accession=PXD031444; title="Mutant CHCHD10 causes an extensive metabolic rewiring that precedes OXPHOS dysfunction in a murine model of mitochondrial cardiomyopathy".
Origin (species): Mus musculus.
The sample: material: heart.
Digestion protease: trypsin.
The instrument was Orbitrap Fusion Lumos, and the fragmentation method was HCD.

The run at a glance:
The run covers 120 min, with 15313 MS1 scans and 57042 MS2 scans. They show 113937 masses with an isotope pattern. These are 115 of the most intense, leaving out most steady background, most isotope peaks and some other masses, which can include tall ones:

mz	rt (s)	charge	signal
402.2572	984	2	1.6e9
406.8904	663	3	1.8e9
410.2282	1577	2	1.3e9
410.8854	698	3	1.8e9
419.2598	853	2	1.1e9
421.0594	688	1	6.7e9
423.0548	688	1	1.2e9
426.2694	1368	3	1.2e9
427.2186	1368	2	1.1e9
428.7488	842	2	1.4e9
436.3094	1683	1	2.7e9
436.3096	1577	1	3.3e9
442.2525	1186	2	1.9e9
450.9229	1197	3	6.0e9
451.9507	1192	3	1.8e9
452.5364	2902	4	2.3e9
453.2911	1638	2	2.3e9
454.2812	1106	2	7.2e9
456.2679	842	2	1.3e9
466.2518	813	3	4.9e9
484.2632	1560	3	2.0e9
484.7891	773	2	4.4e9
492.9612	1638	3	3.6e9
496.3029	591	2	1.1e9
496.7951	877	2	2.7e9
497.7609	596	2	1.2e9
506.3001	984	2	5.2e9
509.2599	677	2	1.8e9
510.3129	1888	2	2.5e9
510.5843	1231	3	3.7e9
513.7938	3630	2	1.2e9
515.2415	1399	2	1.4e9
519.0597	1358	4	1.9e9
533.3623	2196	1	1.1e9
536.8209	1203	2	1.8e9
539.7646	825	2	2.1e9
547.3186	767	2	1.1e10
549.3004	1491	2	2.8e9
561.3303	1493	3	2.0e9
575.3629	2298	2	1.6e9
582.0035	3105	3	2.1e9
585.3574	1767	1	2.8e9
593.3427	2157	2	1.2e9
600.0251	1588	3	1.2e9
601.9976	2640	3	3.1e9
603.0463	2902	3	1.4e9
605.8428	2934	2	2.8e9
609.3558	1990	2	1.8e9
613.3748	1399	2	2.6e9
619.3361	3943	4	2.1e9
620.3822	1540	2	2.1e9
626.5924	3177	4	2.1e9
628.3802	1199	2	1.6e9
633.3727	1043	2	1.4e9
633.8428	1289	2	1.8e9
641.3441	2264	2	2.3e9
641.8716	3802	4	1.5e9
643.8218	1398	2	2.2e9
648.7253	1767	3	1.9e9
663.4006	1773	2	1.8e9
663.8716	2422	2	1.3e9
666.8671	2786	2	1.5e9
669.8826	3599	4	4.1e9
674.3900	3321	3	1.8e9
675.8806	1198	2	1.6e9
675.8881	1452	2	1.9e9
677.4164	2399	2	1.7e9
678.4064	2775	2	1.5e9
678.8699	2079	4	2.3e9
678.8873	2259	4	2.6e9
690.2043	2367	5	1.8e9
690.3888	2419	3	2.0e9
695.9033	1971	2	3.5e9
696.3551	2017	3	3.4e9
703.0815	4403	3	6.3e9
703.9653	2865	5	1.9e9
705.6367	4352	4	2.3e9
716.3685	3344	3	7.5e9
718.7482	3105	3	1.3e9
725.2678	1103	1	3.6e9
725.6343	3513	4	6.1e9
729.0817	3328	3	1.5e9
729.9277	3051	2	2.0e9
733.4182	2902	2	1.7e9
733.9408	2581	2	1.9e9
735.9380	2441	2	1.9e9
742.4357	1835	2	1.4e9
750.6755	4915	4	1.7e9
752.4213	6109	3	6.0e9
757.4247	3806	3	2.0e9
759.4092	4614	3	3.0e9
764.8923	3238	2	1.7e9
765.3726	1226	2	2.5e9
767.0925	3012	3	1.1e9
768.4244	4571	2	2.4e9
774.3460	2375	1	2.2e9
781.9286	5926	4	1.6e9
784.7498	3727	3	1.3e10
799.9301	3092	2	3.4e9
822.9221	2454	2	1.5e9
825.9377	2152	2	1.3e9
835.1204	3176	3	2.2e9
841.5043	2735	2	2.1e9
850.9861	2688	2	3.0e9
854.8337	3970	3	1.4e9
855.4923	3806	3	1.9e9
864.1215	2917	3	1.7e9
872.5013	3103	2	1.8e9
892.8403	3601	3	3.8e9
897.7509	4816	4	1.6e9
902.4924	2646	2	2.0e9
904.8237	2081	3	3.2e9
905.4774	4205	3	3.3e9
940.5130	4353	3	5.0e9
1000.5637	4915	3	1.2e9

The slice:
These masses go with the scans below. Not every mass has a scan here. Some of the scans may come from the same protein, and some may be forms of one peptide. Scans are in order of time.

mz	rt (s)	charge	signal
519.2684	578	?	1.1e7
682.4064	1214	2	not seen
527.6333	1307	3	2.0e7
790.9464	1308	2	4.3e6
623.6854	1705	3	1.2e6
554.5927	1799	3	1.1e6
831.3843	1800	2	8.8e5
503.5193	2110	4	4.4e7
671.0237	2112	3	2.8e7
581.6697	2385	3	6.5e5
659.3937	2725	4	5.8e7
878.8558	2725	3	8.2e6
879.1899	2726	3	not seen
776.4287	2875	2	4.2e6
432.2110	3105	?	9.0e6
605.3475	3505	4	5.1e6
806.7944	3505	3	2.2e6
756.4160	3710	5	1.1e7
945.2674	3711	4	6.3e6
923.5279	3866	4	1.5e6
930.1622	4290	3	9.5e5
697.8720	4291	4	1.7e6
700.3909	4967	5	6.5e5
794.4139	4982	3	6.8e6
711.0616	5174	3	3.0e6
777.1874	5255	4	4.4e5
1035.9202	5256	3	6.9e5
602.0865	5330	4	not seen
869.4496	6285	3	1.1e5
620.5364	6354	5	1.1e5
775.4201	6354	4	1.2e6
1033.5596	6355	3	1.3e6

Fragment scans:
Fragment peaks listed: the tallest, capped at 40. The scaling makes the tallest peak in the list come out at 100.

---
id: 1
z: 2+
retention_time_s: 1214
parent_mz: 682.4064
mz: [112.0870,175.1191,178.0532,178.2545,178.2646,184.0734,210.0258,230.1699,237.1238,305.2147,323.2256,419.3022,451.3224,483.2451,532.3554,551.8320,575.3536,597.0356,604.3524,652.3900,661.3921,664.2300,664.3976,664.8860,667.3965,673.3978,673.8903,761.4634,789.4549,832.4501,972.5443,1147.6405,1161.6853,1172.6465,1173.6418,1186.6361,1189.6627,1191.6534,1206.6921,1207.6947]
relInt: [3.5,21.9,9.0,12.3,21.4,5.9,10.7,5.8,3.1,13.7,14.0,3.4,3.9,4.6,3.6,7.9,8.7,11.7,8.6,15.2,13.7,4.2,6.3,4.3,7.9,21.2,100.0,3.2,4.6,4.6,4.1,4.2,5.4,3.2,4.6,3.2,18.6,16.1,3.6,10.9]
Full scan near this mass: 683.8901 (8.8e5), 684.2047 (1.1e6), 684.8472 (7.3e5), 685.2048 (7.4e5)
Suggested sequence: (tmtpro)-ARQESLLSR - 0.40
Annotation: 112.0870 = Imm-R-NH3; 175.1191 = y1; 305.2147 = intact tag; 532.3554 = b2; 551.8320 = b7^2; 575.3536 = y5; 673.3978 = precursor-H2O^2; 673.8903 = precursor-NH3^2; 761.4634 = a4; 789.4549 = b4; 832.4501 = y7; 972.5443 = b6-NH3; 1172.6465 = b8-NH3; 1173.6418 = b8-NH3 13C

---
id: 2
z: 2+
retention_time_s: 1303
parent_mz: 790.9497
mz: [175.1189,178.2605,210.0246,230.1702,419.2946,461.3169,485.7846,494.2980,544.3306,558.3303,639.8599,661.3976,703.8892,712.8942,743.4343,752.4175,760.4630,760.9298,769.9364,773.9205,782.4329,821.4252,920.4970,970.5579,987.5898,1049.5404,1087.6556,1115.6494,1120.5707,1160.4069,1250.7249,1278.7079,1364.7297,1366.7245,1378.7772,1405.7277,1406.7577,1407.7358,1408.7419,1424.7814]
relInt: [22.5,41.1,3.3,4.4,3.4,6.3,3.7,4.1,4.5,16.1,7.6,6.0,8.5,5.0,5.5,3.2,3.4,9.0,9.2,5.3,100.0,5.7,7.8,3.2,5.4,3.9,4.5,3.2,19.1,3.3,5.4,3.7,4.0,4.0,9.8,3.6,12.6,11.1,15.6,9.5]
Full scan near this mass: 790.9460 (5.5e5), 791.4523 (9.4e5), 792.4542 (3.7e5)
Suggested sequence: (tmtpro)-RAEVLNQYQR - 0.99
Annotation: 175.1189 = y1; 461.3169 = b1; 485.7846 = b6-NH3^2; 494.2980 = b6^2; 558.3303 = b7^2; 639.8599 = b8^2; 661.3976 = b3; 703.8892 = b9^2; 743.4343 = b4-NH3; 760.4630 = b4; 782.4329 = precursor-NH3^2; 821.4252 = y6; 920.4970 = y7; 970.5579 = b6-NH3; 987.5898 = b6; 1049.5404 = y8; 1087.6556 = a7; 1115.6494 = b7; 1120.5707 = y9; 1250.7249 = a8; 1278.7079 = b8; 1378.7772 = a9; 1406.7577 = b9

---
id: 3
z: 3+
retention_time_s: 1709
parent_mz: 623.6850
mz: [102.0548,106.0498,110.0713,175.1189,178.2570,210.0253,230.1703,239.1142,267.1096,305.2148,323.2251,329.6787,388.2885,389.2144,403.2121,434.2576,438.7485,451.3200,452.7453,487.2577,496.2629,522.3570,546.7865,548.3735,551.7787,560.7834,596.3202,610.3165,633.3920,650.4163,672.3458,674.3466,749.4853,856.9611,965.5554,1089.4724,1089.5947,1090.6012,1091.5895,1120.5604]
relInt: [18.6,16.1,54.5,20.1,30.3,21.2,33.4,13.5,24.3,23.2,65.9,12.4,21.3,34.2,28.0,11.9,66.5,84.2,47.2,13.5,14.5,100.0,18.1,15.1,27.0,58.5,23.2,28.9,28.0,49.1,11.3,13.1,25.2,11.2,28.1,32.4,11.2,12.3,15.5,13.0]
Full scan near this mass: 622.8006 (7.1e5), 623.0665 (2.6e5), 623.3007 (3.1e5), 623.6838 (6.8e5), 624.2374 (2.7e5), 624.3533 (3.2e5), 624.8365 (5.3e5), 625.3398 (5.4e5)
Suggested sequence: (tmtpro)-HESFVSEVQAK(tmtpro) - 0.99
Annotation: 102.0548 = Imm-E; 110.0713 = Imm-H; 305.2148 = intact tag; 329.6787 = b3^2; 403.2121 = b4^2; 451.3200 = y1; 452.7453 = b5^2; 487.2577 = b6-H2O^2; 496.2629 = b6^2; 522.3570 = y2; 551.7787 = b7-H2O^2; 560.7834 = b7^2; 610.3165 = b8^2; 633.3920 = y3-NH3; 650.4163 = y3; 674.3466 = b9^2; 749.4853 = y4; 965.5554 = y6; 1120.5604 = b7

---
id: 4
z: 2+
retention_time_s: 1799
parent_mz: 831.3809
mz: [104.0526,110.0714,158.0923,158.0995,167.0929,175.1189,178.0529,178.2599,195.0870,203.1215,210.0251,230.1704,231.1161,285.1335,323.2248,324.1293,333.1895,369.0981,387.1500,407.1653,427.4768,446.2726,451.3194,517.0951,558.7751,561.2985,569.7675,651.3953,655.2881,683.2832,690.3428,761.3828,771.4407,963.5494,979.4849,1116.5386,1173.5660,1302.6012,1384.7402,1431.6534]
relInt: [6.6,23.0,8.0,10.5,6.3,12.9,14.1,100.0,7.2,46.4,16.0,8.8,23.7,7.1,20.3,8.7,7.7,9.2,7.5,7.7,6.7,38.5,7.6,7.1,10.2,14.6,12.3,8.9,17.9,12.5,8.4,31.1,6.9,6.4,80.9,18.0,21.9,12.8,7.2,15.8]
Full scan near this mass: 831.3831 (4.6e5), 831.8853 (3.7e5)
Suggested sequence: MVEEGHFAAEDIASR - 0.99
Annotation: 104.0526 = Imm-M; 110.0714 = Imm-H; 158.0923 = y1-NH3; 167.0929 = int GH-CO; 175.1189 = y1; 195.0870 = int GH; 203.1215 = a2; 231.1161 = b2; 285.1335 = int HF; 324.1293 = int EGH; 333.1895 = y3; 387.1500 = int AAED; 446.2726 = y4; 558.7751 = y10^2; 561.2985 = y5; 655.2881 = a6; 683.2832 = b6; 690.3428 = y6; 761.3828 = y7; 979.4849 = y9; 1116.5386 = y10; 1173.5660 = y11; 1302.6012 = y12; 1431.6534 = y13

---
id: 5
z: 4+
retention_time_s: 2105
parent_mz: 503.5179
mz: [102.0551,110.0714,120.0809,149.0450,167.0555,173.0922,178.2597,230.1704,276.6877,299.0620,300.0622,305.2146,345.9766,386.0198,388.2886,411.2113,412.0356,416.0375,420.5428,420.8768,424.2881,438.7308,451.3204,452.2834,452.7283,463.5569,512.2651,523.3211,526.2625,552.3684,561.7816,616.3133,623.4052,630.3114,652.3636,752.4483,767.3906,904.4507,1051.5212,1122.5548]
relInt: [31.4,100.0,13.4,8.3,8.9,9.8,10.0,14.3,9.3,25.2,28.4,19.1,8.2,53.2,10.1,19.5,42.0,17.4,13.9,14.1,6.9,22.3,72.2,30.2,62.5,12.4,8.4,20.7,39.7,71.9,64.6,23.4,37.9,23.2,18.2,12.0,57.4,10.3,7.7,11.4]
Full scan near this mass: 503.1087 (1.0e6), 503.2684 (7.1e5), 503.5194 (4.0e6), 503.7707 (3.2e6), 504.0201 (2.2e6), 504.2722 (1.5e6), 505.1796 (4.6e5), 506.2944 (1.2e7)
Suggested sequence: (tmtpro)-FAEDHFAHEATK(tmtpro) - 0.99
Annotation: 102.0551 = Imm-E; 110.0714 = Imm-H; 120.0809 = Imm-F; 173.0922 = int AT; 276.6877 = y2^2; 305.2146 = intact tag; 420.5428 = b8^3; 420.8768 = b8^3 13C; 424.2881 = a1; 451.3204 = y1; 452.2834 = b1; 452.7283 = b5^2; 463.5569 = b9^3; 523.3211 = b2; 526.2625 = b6^2; 552.3684 = y2; 561.7816 = b7^2; 623.4052 = y3; 630.3114 = b8^2; 652.3636 = b3; 752.4483 = y4; 767.3906 = b4; 904.4507 = b5; 1051.5212 = b6; 1122.5548 = b7

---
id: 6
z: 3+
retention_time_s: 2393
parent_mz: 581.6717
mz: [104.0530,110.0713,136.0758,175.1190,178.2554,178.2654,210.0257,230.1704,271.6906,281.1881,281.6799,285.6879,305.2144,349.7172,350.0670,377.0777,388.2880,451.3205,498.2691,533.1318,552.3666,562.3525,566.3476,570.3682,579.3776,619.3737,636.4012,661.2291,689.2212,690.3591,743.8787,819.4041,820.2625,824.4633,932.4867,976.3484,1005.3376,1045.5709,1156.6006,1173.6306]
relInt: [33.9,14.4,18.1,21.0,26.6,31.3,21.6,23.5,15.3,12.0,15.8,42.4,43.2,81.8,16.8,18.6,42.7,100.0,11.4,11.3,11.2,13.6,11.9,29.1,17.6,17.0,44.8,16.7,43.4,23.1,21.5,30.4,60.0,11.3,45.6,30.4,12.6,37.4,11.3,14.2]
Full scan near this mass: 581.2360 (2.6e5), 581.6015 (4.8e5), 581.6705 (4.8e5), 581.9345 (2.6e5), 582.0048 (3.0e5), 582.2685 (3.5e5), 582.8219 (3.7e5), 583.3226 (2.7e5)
Suggested sequence: (tmtpro)-KHQLLEAEMLAR - 0.70 / K(tmtpro)HQLLEAEMLAR - 0.10
The peaks do not settle the modification site.
Annotation (top candidate): 104.0530 = Imm-M; 110.0713 = Imm-H; 175.1190 = y1; 285.6879 = b2^2; 305.2144 = intact tag; 349.7172 = b3^2; 570.3682 = b2; 690.3591 = y6; 819.4041 = y7; 932.4867 = y8; 1045.5709 = y9; 1156.6006 = y10-NH3; 1173.6306 = y10

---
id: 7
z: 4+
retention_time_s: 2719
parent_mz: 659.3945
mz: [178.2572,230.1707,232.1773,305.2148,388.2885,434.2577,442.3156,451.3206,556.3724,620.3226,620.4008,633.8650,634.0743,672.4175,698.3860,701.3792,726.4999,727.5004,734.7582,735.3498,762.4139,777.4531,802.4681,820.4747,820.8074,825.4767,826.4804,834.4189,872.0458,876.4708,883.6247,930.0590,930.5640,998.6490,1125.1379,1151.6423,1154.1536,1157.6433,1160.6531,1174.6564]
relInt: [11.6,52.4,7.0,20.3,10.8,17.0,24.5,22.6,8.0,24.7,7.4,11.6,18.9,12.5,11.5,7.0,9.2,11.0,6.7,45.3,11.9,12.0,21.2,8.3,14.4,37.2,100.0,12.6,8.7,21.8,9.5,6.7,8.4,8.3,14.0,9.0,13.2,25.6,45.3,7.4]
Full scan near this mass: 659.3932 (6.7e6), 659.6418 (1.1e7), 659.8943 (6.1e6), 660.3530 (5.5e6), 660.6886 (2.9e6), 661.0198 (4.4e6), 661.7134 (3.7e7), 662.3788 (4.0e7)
Suggested sequence: (tmtpro)-EADDVK(tmtpro)EQIDK(tmtpro)K(tmtpro) - 0.99
Annotation: 305.2148 = intact tag; 434.2577 = b1; 442.3156 = y2^2; 451.3206 = y1; 556.3724 = y4^2; 620.3226 = b3; 620.4008 = y5^2; 633.8650 = b6^2; 634.0743 = y8^3; 672.4175 = y9^3; 698.3860 = b7^2; 735.3498 = b4; 762.4139 = b8^2; 834.4189 = b5; 876.4708 = b10^2; 883.6247 = y2; 998.6490 = y3

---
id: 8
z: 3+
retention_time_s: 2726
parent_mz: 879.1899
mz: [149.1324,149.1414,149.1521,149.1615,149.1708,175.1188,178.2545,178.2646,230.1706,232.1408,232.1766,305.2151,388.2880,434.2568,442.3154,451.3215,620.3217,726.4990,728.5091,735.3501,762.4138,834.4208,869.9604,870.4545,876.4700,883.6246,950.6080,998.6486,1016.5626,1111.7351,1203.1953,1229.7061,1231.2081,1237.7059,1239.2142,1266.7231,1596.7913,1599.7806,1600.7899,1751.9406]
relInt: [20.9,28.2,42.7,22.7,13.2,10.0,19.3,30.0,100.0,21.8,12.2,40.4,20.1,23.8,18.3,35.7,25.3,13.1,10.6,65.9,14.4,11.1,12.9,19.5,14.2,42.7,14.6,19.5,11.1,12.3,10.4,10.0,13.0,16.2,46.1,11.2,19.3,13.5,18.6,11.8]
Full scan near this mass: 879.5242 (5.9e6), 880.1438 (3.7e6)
Suggested sequence: (tmtpro)-EADDVK(tmtpro)EQIDK(tmtpro)K(tmtpro) picked at isotope +1 - 0.99
Annotation: 305.2151 = intact tag; 434.2568 = b1; 442.3154 = y2^2; 451.3215 = y1; 620.3217 = b3; 735.3501 = b4; 762.4138 = b8^2; 834.4208 = b5; 876.4700 = b10^2; 883.6246 = y2; 950.6080 = y8^2; 998.6486 = y3; 1111.7351 = y4; 1266.7231 = b6; 1751.9406 = b10

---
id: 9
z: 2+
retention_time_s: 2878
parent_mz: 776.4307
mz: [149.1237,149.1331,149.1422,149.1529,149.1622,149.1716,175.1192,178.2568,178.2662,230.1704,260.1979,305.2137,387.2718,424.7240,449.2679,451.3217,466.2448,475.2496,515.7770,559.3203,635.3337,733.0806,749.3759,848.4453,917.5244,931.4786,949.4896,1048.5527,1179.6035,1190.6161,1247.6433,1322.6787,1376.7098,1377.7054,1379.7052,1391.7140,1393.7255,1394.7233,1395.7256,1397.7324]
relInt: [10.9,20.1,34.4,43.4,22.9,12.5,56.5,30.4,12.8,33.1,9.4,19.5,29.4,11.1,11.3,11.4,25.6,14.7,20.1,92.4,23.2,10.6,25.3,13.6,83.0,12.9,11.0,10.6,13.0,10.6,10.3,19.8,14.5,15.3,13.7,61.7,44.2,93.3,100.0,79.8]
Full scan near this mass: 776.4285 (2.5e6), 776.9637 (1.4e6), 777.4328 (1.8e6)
Suggested sequence: (tmtpro)-GSADNVTVMVVR - 0.99
Annotation: 175.1192 = y1; 305.2137 = intact tag; 449.2679 = b2; 635.3337 = b4; 749.3759 = b5; 848.4453 = b6; 917.5244 = y8; 931.4786 = b7-H2O; 949.4896 = b7; 1048.5527 = b8; 1179.6035 = b9; 1190.6161 = y11

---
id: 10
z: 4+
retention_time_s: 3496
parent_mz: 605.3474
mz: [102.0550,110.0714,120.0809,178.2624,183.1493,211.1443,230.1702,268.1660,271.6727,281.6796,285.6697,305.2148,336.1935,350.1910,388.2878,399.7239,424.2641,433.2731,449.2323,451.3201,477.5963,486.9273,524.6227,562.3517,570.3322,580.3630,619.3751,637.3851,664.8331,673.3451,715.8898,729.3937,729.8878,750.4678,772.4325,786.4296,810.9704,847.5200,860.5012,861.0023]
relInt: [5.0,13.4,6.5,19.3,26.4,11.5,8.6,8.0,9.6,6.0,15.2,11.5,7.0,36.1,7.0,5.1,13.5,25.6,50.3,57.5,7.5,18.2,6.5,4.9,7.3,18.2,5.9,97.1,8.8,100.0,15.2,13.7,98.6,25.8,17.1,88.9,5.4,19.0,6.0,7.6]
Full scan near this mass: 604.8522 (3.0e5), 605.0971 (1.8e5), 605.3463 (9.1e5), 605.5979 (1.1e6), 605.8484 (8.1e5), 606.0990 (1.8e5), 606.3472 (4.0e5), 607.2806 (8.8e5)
Suggested sequence: (tmtpro)-QHEVFERDIIPLGEK(tmtpro) - 0.99
Annotation: 102.0550 = Imm-E; 110.0714 = Imm-H; 120.0809 = Imm-F; 183.1493 = int IP-CO; 211.1443 = int IP; 268.1660 = int PLG; 281.6796 = y2-H2O^2; 285.6697 = b2^2; 305.2148 = intact tag; 350.1910 = b3^2; 399.7239 = b4^2; 424.2641 = y5^2; 433.2731 = b1; 449.2323 = b8^3; 451.3201 = y1; 486.9273 = b9^3; 524.6227 = b10^3; 562.3517 = y2-H2O; 570.3322 = b2; 580.3630 = y2; 619.3751 = y3-H2O; 637.3851 = y3; 664.8331 = b8-NH3^2; 673.3451 = b8^2; 729.8878 = b9^2; 750.4678 = y4; 786.4296 = b10^2; 810.9704 = y11^2; 847.5200 = y5; 860.5012 = y12^2; 861.0023 = y12^2 13C

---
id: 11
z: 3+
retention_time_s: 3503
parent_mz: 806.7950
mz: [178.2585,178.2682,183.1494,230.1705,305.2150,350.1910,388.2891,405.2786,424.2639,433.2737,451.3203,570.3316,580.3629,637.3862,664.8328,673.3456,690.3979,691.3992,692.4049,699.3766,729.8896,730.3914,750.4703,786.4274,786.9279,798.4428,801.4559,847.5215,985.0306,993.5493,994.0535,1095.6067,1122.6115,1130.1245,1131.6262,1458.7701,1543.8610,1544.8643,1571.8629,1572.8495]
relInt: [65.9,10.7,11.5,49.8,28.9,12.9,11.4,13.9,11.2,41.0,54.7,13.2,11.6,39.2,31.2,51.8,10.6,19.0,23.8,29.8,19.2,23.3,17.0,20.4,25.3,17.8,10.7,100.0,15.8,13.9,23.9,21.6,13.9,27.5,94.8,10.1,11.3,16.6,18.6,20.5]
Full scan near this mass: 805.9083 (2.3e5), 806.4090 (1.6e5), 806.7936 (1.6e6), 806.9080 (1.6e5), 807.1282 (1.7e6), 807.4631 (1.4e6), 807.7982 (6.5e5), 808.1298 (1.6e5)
The same neutral mass as scan 10, at another charge and at about the same time. The peaks in common include that scan's b9^2, b10^2, y1, y2, y3, y4, y5 and y5^2.
Suggested sequence: (tmtpro)-QHEVFERDIIPLGEK(tmtpro) - 0.99
Annotation: 305.2150 = intact tag; 350.1910 = b3^2; 405.2786 = a1; 424.2639 = y5^2; 433.2737 = b1; 451.3203 = y1; 570.3316 = b2; 580.3629 = y2; 637.3862 = y3; 664.8328 = b8-NH3^2; 673.3456 = b8^2; 699.3766 = b3; 729.8896 = b9^2; 730.3914 = b9^2 13C; 750.4703 = y4; 786.4274 = b10^2; 786.9279 = b10^2 13C; 798.4428 = b4; 847.5215 = y5; 985.0306 = y14-NH3^2; 993.5493 = y14^2; 994.0535 = y14^2 13C; 1458.7701 = b9; 1543.8610 = a10; 1544.8643 = a10 13C; 1571.8629 = b10

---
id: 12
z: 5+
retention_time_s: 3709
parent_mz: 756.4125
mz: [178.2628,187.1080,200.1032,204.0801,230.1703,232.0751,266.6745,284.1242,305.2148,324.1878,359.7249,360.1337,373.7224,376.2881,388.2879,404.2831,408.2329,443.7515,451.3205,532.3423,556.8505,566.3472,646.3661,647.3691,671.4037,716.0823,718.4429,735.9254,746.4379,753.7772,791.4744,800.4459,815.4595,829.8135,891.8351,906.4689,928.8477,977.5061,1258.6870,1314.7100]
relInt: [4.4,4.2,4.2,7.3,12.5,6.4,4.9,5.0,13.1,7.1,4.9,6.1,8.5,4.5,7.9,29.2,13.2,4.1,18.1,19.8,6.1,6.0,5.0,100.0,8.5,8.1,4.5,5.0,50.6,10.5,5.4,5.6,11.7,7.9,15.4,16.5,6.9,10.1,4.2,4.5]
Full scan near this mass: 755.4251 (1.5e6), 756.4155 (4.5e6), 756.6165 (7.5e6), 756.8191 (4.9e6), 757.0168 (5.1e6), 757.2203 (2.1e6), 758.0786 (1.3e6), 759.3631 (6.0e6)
Suggested sequence: (tmtpro)-VQDVC(cam)AQGEDILNK(tmtpro)EETQNK(tmtpro)DK(tmtpro) - 0.99
Annotation: 200.1032 = int AQ; 204.0801 = int C(cam)A-CO; 232.0751 = int C(cam)A; 305.2148 = intact tag; 360.1337 = int C(cam)AQ; 376.2881 = a1; 404.2831 = b1; 451.3205 = y1; 532.3423 = b2; 556.8505 = y4^2; 566.3472 = y2; 647.3691 = b3; 671.4037 = y6^2; 716.0823 = y10^3; 718.4429 = a4; 735.9254 = y7^2; 746.4379 = b4; 753.7772 = y11^3; 791.4744 = y12^3; 800.4459 = y8^2; 829.8135 = y13^3; 891.8351 = y15^3; 906.4689 = b5; 977.5061 = b6

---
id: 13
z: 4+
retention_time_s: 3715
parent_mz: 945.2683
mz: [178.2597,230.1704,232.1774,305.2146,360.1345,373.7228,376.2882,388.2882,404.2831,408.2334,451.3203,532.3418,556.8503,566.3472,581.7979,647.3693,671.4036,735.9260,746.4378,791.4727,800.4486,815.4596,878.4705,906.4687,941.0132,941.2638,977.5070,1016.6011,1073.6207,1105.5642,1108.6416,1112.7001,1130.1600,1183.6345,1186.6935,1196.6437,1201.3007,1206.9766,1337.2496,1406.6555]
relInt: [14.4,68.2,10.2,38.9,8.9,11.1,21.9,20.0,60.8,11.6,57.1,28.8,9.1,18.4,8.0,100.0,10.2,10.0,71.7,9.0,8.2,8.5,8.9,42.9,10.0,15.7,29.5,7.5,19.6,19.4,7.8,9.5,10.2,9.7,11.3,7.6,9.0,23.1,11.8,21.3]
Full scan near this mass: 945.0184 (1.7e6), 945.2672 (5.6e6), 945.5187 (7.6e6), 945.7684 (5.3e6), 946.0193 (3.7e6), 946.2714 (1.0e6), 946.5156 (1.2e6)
Same neutral mass as scan 12, in a different charge state and at about the same time. Shared peaks include that scan's b6, y1, y2, y4^2, y6^2, y7^2, y8^2 and y12^3.
Suggested sequence: (tmtpro)-VQDVC(cam)AQGEDILNK(tmtpro)EETQNK(tmtpro)DK(tmtpro) - 0.99
Annotation: 305.2146 = intact tag; 360.1345 = int C(cam)AQ; 376.2882 = a1; 404.2831 = b1; 451.3203 = y1; 532.3418 = b2; 556.8503 = y4^2; 566.3472 = y2; 647.3693 = b3; 671.4036 = y6^2; 735.9260 = y7^2; 746.4378 = b4; 791.4727 = y12^3; 800.4486 = y8^2; 878.4705 = a5; 906.4687 = b5; 941.0132 = precursor-NH3^4; 941.2638 = precursor-NH3^4 13C; 977.5070 = b6; 1016.6011 = y9^2; 1073.6207 = y10^2; 1105.5642 = b7; 1112.7001 = y4; 1130.1600 = y11^2; 1186.6935 = y12^2; 1337.2496 = y15^2; 1406.6555 = b10

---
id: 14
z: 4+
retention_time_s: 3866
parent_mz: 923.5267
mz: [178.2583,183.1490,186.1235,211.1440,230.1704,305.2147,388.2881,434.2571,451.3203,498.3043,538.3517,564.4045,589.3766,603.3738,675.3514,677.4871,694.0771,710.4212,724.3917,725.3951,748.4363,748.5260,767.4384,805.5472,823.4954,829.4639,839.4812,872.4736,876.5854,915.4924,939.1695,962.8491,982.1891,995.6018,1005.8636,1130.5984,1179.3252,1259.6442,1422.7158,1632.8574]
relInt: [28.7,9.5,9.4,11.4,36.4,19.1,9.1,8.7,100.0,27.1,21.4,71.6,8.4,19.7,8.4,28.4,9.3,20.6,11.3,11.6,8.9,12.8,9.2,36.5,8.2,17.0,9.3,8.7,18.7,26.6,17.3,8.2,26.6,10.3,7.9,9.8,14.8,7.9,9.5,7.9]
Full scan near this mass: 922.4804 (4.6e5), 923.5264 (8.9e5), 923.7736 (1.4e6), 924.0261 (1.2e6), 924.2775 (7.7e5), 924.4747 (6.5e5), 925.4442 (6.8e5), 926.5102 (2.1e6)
Suggested sequence: (tmtpro)-EK(tmtpro)EPIVDNK(tmtpro)NYGADEEAAGALLK(tmtpro) - 0.99
Annotation: 183.1490 = int PI-CO; 211.1440 = int PI; 305.2147 = intact tag; 434.2571 = b1; 451.3203 = y1; 498.3043 = b3^2; 564.4045 = y2; 603.3738 = b5^2; 677.4871 = y3; 694.0771 = b10^3; 710.4212 = b7^2; 748.4363 = b11^3; 748.5260 = y4; 767.4384 = b8^2; 805.5472 = y5; 829.4639 = b14^3; 872.4736 = b15^3; 876.5854 = y6; 915.4924 = b16^3; 939.1695 = b17^3; 962.8491 = b18^3; 995.6018 = b3

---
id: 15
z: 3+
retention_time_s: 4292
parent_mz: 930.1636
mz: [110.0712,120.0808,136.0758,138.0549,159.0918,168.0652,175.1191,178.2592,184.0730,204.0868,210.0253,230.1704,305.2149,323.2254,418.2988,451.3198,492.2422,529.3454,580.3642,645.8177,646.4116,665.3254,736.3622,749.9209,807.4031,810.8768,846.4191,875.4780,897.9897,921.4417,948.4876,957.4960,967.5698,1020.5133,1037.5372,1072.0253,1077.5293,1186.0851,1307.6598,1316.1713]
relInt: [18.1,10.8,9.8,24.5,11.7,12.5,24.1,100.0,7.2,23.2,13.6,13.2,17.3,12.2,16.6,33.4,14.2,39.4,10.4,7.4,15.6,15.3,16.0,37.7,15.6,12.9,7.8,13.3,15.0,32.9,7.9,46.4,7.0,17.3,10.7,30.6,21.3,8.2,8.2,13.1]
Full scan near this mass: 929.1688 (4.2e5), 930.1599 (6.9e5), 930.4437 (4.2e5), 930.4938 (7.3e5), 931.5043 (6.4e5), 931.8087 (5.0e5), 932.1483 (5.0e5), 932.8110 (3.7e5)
Suggested sequence: (tmtpro)-LIDNDHYDSENIAAIRDGLLAR - 0.90
Annotation: 110.0712 = Imm-H; 136.0758 = Imm-Y; 175.1191 = y1; 305.2149 = intact tag; 418.2988 = b1; 529.3454 = y5; 645.8177 = b8^2; 646.4116 = b3; 749.9209 = y14^2; 810.8768 = b11^2; 875.4780 = b5; 948.4876 = y17-H2O^2; 957.4960 = y17^2; 967.5698 = y9-NH3; 1072.0253 = y19^2; 1186.0851 = y21^2

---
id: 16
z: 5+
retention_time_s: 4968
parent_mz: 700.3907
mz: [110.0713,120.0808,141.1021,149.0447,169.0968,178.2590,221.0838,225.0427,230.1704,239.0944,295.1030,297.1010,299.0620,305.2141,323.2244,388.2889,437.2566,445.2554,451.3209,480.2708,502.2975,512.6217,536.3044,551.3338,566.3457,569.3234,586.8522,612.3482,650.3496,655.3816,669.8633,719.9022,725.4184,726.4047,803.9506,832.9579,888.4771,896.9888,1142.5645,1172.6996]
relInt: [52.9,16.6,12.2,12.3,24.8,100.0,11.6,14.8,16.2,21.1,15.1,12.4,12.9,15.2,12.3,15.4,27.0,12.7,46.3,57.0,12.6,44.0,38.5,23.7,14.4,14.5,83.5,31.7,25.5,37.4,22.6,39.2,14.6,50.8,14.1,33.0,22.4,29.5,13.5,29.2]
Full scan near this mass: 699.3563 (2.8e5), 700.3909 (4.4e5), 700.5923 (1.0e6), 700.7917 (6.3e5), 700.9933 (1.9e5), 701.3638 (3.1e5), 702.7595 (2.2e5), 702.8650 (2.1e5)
Suggested sequence: (tmtpro)-RLEGELVAHEPAVQNVLDTAESLRDK(tmtpro) - 0.99
Annotation: 110.0713 = Imm-H; 141.1021 = int PA-CO; 169.0968 = int PA; 305.2141 = intact tag; 437.2566 = b9^3; 445.2554 = b5^2; 451.3209 = y1; 480.2708 = b10^3; 512.6217 = b11^3; 536.3044 = b12^3; 551.3338 = b7^2; 566.3457 = y2; 569.3234 = b13^3; 586.8522 = b8^2; 612.3482 = y8^2; 655.3816 = b9^2; 669.8633 = y9^2; 719.9022 = b10^2; 726.4047 = y10^2; 803.9506 = b12^2; 832.9579 = y12^2; 888.4771 = b22^3; 896.9888 = y13^2; 1172.6996 = b8

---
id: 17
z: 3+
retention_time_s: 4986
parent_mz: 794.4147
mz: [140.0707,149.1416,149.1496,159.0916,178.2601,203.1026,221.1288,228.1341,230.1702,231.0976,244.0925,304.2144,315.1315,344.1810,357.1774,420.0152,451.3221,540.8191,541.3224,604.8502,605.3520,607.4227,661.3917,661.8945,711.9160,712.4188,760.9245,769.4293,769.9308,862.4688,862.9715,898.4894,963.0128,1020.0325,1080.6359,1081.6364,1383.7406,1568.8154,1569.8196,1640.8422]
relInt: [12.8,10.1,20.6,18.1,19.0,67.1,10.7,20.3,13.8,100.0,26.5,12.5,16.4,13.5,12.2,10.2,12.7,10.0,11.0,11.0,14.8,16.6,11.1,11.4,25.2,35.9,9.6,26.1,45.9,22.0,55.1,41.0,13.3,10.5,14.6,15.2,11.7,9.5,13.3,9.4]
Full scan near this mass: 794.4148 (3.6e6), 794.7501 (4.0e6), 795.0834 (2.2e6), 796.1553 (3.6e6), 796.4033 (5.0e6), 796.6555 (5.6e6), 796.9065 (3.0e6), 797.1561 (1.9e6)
Suggested sequence: TELNEAWDTLQGLTSDRK(tmtpro) - 0.99
Annotation: 159.0916 = Imm-W; 203.1026 = a2; 228.1341 = int LN; 231.0976 = b2; 244.0925 = int NE; 304.2144 = y2^2; 315.1315 = int NEA; 344.1810 = b3; 357.1774 = int ELN; 451.3221 = y1; 540.8191 = y7^2; 541.3224 = y7^2 13C; 604.8502 = y8^2; 605.3520 = y8^2 13C; 607.4227 = y2; 661.3917 = y9^2; 661.8945 = y9^2 13C; 711.9160 = y10^2; 712.4188 = y10^2 13C; 769.4293 = y11^2; 769.9308 = y11^2 13C; 862.4688 = y12^2; 1080.6359 = y7; 1081.6364 = y7 13C

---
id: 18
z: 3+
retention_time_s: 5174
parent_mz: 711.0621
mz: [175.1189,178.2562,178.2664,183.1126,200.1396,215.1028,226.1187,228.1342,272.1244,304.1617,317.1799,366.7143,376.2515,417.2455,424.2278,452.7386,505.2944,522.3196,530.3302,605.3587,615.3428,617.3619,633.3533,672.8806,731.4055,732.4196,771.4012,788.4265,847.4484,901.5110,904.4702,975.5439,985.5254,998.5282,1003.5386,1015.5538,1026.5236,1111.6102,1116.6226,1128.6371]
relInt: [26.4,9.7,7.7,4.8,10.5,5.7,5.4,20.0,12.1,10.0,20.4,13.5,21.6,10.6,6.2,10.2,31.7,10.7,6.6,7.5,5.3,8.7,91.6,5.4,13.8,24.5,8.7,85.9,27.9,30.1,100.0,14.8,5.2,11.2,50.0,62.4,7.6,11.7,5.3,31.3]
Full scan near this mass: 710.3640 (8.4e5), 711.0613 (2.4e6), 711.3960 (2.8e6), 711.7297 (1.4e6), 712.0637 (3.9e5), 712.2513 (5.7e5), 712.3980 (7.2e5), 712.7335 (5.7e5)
Suggested sequence: (tmtpro)-AEQVDGVINLGNSLIER - 0.99
Annotation: 175.1189 = y1; 200.1396 = int QV-CO; 215.1028 = int VD; 228.1342 = int QV; 272.1244 = int VDG; 304.1617 = y2; 376.2515 = b1; 417.2455 = y3; 505.2944 = b2; 530.3302 = y4; 605.3587 = a3; 615.3428 = b3-H2O; 617.3619 = y5; 633.3533 = b3; 731.4055 = y6; 732.4196 = b4; 771.4012 = y7-NH3; 788.4265 = y7; 847.4484 = b5; 901.5110 = y8; 904.4702 = b6; 975.5439 = a7; 985.5254 = b7-H2O; 998.5282 = y9-NH3; 1003.5386 = b7; 1015.5538 = y9; 1111.6102 = y10-NH3; 1116.6226 = b8; 1128.6371 = y10

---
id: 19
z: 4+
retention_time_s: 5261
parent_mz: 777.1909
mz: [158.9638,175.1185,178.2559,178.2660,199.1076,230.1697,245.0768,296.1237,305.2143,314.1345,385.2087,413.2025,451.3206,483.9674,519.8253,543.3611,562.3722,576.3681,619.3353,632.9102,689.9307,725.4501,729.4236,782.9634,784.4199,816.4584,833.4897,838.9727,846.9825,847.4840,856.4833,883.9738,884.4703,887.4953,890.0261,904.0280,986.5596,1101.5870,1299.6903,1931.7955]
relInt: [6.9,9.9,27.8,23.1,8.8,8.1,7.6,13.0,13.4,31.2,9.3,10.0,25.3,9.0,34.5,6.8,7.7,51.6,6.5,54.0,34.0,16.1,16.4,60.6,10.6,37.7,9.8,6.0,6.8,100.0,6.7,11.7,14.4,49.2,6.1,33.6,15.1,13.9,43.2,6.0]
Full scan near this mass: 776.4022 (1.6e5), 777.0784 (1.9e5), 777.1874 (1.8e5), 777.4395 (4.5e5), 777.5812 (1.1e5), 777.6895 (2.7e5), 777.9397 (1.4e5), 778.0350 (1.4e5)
Suggested sequence: (tmtpro)-EK(tmtpro)TALINADELPTDVASGEALLAR - 0.98
Annotation: 175.1185 = y1; 199.1076 = int PT; 245.0768 = int DE; 296.1237 = int PTD-H2O; 305.2143 = intact tag; 314.1345 = int PTD; 413.2025 = int PTDV; 519.8253 = b4^2; 543.3611 = y5; 576.3681 = b5^2; 632.9102 = b6^2; 689.9307 = b7^2; 725.4501 = b8^2; 729.4236 = y7; 782.9634 = b9^2; 816.4584 = y8; 838.9727 = b10-NH3^2; 847.4840 = b10^2; 887.4953 = y9; 904.0280 = b11^2; 986.5596 = y10; 1101.5870 = y11; 1299.6903 = y13

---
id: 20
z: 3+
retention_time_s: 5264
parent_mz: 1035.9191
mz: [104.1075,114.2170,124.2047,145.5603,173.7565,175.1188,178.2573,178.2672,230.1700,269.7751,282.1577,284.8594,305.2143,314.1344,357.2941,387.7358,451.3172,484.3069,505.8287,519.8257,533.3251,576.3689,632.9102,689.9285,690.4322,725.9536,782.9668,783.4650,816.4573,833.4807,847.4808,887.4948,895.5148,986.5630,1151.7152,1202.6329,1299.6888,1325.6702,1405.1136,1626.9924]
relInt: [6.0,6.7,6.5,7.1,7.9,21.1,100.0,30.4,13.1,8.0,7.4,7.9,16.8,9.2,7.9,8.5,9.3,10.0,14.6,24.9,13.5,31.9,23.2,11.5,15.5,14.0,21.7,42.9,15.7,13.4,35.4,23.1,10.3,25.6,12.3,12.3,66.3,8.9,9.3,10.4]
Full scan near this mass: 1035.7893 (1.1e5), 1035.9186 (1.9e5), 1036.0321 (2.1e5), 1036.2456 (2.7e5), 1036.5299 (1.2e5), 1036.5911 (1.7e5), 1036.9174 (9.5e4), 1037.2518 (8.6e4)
Same neutral mass as scan 19, at another charge and at about the same time. Shared peaks include that scan's b7^2, b9^2, b10^2, y1, y8, y9, y10 and y13.
Suggested sequence: (tmtpro)-EK(tmtpro)TALINADELPTDVASGEALLAR - 0.99
Annotation: 175.1188 = y1; 305.2143 = intact tag; 314.1344 = int PTD; 484.3069 = b3^2; 519.8257 = b4^2; 576.3689 = b5^2; 632.9102 = b6^2; 689.9285 = b7^2; 690.4322 = b7^2 13C; 782.9668 = b9^2; 816.4573 = y8; 847.4808 = b10^2; 887.4948 = y9; 895.5148 = b11-NH3^2; 986.5630 = y10; 1202.6329 = y12; 1299.6888 = y13

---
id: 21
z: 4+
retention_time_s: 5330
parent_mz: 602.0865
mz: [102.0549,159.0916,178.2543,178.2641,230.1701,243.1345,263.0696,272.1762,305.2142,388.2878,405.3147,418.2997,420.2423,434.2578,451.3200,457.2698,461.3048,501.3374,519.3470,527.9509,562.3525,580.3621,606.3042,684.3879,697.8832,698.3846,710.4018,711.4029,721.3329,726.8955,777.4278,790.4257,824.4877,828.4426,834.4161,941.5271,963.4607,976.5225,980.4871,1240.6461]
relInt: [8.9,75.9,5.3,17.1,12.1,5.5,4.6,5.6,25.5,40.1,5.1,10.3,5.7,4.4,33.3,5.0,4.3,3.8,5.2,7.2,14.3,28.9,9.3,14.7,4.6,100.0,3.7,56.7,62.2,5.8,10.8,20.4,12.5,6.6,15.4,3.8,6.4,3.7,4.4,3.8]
Suggested sequence: (tmtpro)-DADDLEK(tmtpro)WIMEK(tmtpro) - 0.99
Annotation: 102.0549 = Imm-E; 159.0916 = Imm-W; 243.1345 = int LE; 305.2142 = intact tag; 420.2423 = b1; 451.3200 = y1; 562.3525 = y2-H2O; 580.3621 = y2; 606.3042 = b3; 698.3846 = b7^2; 711.4029 = y3; 721.3329 = b4; 824.4877 = y4; 834.4161 = b5; 963.4607 = b6

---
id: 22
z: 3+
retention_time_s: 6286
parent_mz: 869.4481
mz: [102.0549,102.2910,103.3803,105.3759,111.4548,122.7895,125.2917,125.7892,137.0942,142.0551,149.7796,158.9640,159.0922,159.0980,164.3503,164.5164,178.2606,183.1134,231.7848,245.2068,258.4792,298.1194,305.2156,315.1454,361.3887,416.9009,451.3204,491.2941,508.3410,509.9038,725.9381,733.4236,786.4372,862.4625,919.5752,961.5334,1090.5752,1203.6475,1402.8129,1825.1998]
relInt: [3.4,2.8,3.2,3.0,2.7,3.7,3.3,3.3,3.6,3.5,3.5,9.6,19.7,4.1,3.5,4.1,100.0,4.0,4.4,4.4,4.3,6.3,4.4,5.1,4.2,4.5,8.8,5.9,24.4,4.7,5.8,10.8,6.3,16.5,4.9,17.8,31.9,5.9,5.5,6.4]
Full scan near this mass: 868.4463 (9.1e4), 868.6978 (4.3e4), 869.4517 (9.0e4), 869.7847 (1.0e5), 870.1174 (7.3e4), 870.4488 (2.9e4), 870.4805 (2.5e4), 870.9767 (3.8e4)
Suggested sequence: (tmtpro)-WLEEVEWQVTSEDYGK(tmtpro) - 0.99
Annotation: 102.0549 = Imm-E; 159.0922 = Imm-W; 305.2156 = intact tag; 451.3204 = y1; 491.2941 = b1; 508.3410 = y2; 733.4236 = b3; 786.4372 = y4; 862.4625 = b4; 961.5334 = b5; 1090.5752 = b6

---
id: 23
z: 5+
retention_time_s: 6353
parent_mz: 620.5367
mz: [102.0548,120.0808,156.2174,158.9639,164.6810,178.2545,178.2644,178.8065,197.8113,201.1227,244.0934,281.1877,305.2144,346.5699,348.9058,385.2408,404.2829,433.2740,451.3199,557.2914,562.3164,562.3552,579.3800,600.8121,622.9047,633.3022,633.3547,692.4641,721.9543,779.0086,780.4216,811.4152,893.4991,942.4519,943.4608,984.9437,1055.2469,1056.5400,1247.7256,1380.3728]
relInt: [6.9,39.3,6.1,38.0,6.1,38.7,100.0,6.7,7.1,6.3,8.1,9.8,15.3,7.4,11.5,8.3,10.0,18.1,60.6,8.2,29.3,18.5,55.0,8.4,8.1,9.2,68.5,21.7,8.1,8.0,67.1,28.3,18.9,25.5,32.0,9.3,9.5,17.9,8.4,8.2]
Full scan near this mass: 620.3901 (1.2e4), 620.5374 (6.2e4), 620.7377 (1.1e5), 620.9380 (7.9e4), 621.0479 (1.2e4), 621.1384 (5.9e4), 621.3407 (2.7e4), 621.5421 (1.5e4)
Suggested sequence: (tmtpro)-QEAFLENEDLGNSVGSVEALLQK(tmtpro) - 0.90
Annotation: 102.0548 = Imm-E; 120.0808 = Imm-F; 244.0934 = int EN; 305.2144 = intact tag; 433.2740 = b1; 451.3199 = y1; 562.3164 = b2; 562.3552 = y2-NH3; 579.3800 = y2; 633.3547 = b3; 692.4641 = y3; 780.4216 = b4; 893.4991 = b5

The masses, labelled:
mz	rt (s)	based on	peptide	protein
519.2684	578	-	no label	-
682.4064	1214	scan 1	(tmtpro)-ARQESLLSR (only a guess)	Spta1, if the peptide is right
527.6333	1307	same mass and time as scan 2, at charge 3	(tmtpro)-RAEVLNQYQR	Spta1
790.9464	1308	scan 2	(tmtpro)-RAEVLNQYQR	Spta1
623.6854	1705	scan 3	(tmtpro)-HESFVSEVQAK(tmtpro)	Spta1
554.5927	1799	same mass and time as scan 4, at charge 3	MVEEGHFAAEDIASR	Spta1
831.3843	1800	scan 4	MVEEGHFAAEDIASR	Spta1
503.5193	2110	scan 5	(tmtpro)-FAEDHFAHEATK(tmtpro)	Spta1
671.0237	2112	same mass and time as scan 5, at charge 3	(tmtpro)-FAEDHFAHEATK(tmtpro)	Spta1
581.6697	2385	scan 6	(tmtpro)-KHQLLEAEMLAR (uncertain)	Spta1, if the peptide is right
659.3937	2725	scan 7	(tmtpro)-EADDVK(tmtpro)EQIDK(tmtpro)K(tmtpro)	Spta1
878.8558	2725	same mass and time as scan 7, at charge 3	(tmtpro)-EADDVK(tmtpro)EQIDK(tmtpro)K(tmtpro)	Spta1
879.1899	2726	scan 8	(tmtpro)-EADDVK(tmtpro)EQIDK(tmtpro)K(tmtpro) picked at isotope +1	Spta1
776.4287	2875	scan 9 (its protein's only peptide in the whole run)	(tmtpro)-GSADNVTVMVVR	Ilkap (rests on one peptide)
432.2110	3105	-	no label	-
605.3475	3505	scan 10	(tmtpro)-QHEVFERDIIPLGEK(tmtpro)	Spta1
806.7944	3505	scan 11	(tmtpro)-QHEVFERDIIPLGEK(tmtpro)	Spta1
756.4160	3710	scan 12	(tmtpro)-VQDVC(cam)AQGEDILNK(tmtpro)EETQNK(tmtpro)DK(tmtpro)	Spta1
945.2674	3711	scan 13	(tmtpro)-VQDVC(cam)AQGEDILNK(tmtpro)EETQNK(tmtpro)DK(tmtpro)	Spta1
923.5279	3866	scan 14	(tmtpro)-EK(tmtpro)EPIVDNK(tmtpro)NYGADEEAAGALLK(tmtpro)	Spta1
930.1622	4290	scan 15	(tmtpro)-LIDNDHYDSENIAAIRDGLLAR	Spta1
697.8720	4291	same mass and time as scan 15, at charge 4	(tmtpro)-LIDNDHYDSENIAAIRDGLLAR	Spta1
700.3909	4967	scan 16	(tmtpro)-RLEGELVAHEPAVQNVLDTAESLRDK(tmtpro)	Spta1
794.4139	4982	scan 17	TELNEAWDTLQGLTSDRK(tmtpro)	Spta1
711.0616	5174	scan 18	(tmtpro)-AEQVDGVINLGNSLIER	Spta1
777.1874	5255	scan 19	(tmtpro)-EK(tmtpro)TALINADELPTDVASGEALLAR	Spta1
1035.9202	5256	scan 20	(tmtpro)-EK(tmtpro)TALINADELPTDVASGEALLAR	Spta1
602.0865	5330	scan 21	(tmtpro)-DADDLEK(tmtpro)WIMEK(tmtpro)	Spta1
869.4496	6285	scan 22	(tmtpro)-WLEEVEWQVTSEDYGK(tmtpro)	Spta1
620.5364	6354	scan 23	(tmtpro)-QEAFLENEDLGNSVGSVEALLQK(tmtpro)	Spta1
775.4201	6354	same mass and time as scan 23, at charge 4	(tmtpro)-QEAFLENEDLGNSVGSVEALLQK(tmtpro)	Spta1
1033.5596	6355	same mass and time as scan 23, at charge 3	(tmtpro)-QEAFLENEDLGNSVGSVEALLQK(tmtpro)	Spta1

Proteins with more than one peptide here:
- Scans 2, 3, 4, 5, 7, 8, 10, 11, 12, 13, 14, 15, 16, 17, 18, 19, 20, 21, 22 and 23: 16 peptides of Spectrin alpha chain, erythrocytic 1 (Spta1, P08032). These scans cover residues 27-36, 60-71, 92-102, 117-128, 386-409, 493-515, 540-561, 700-715, 857-871, 915-937, 1189-1200, 1222-1236, 1263-1280, 1550-1566, 1755-1780 and 1873-1894 of its 2415 residues. Scans 1 and 6 may belong here too.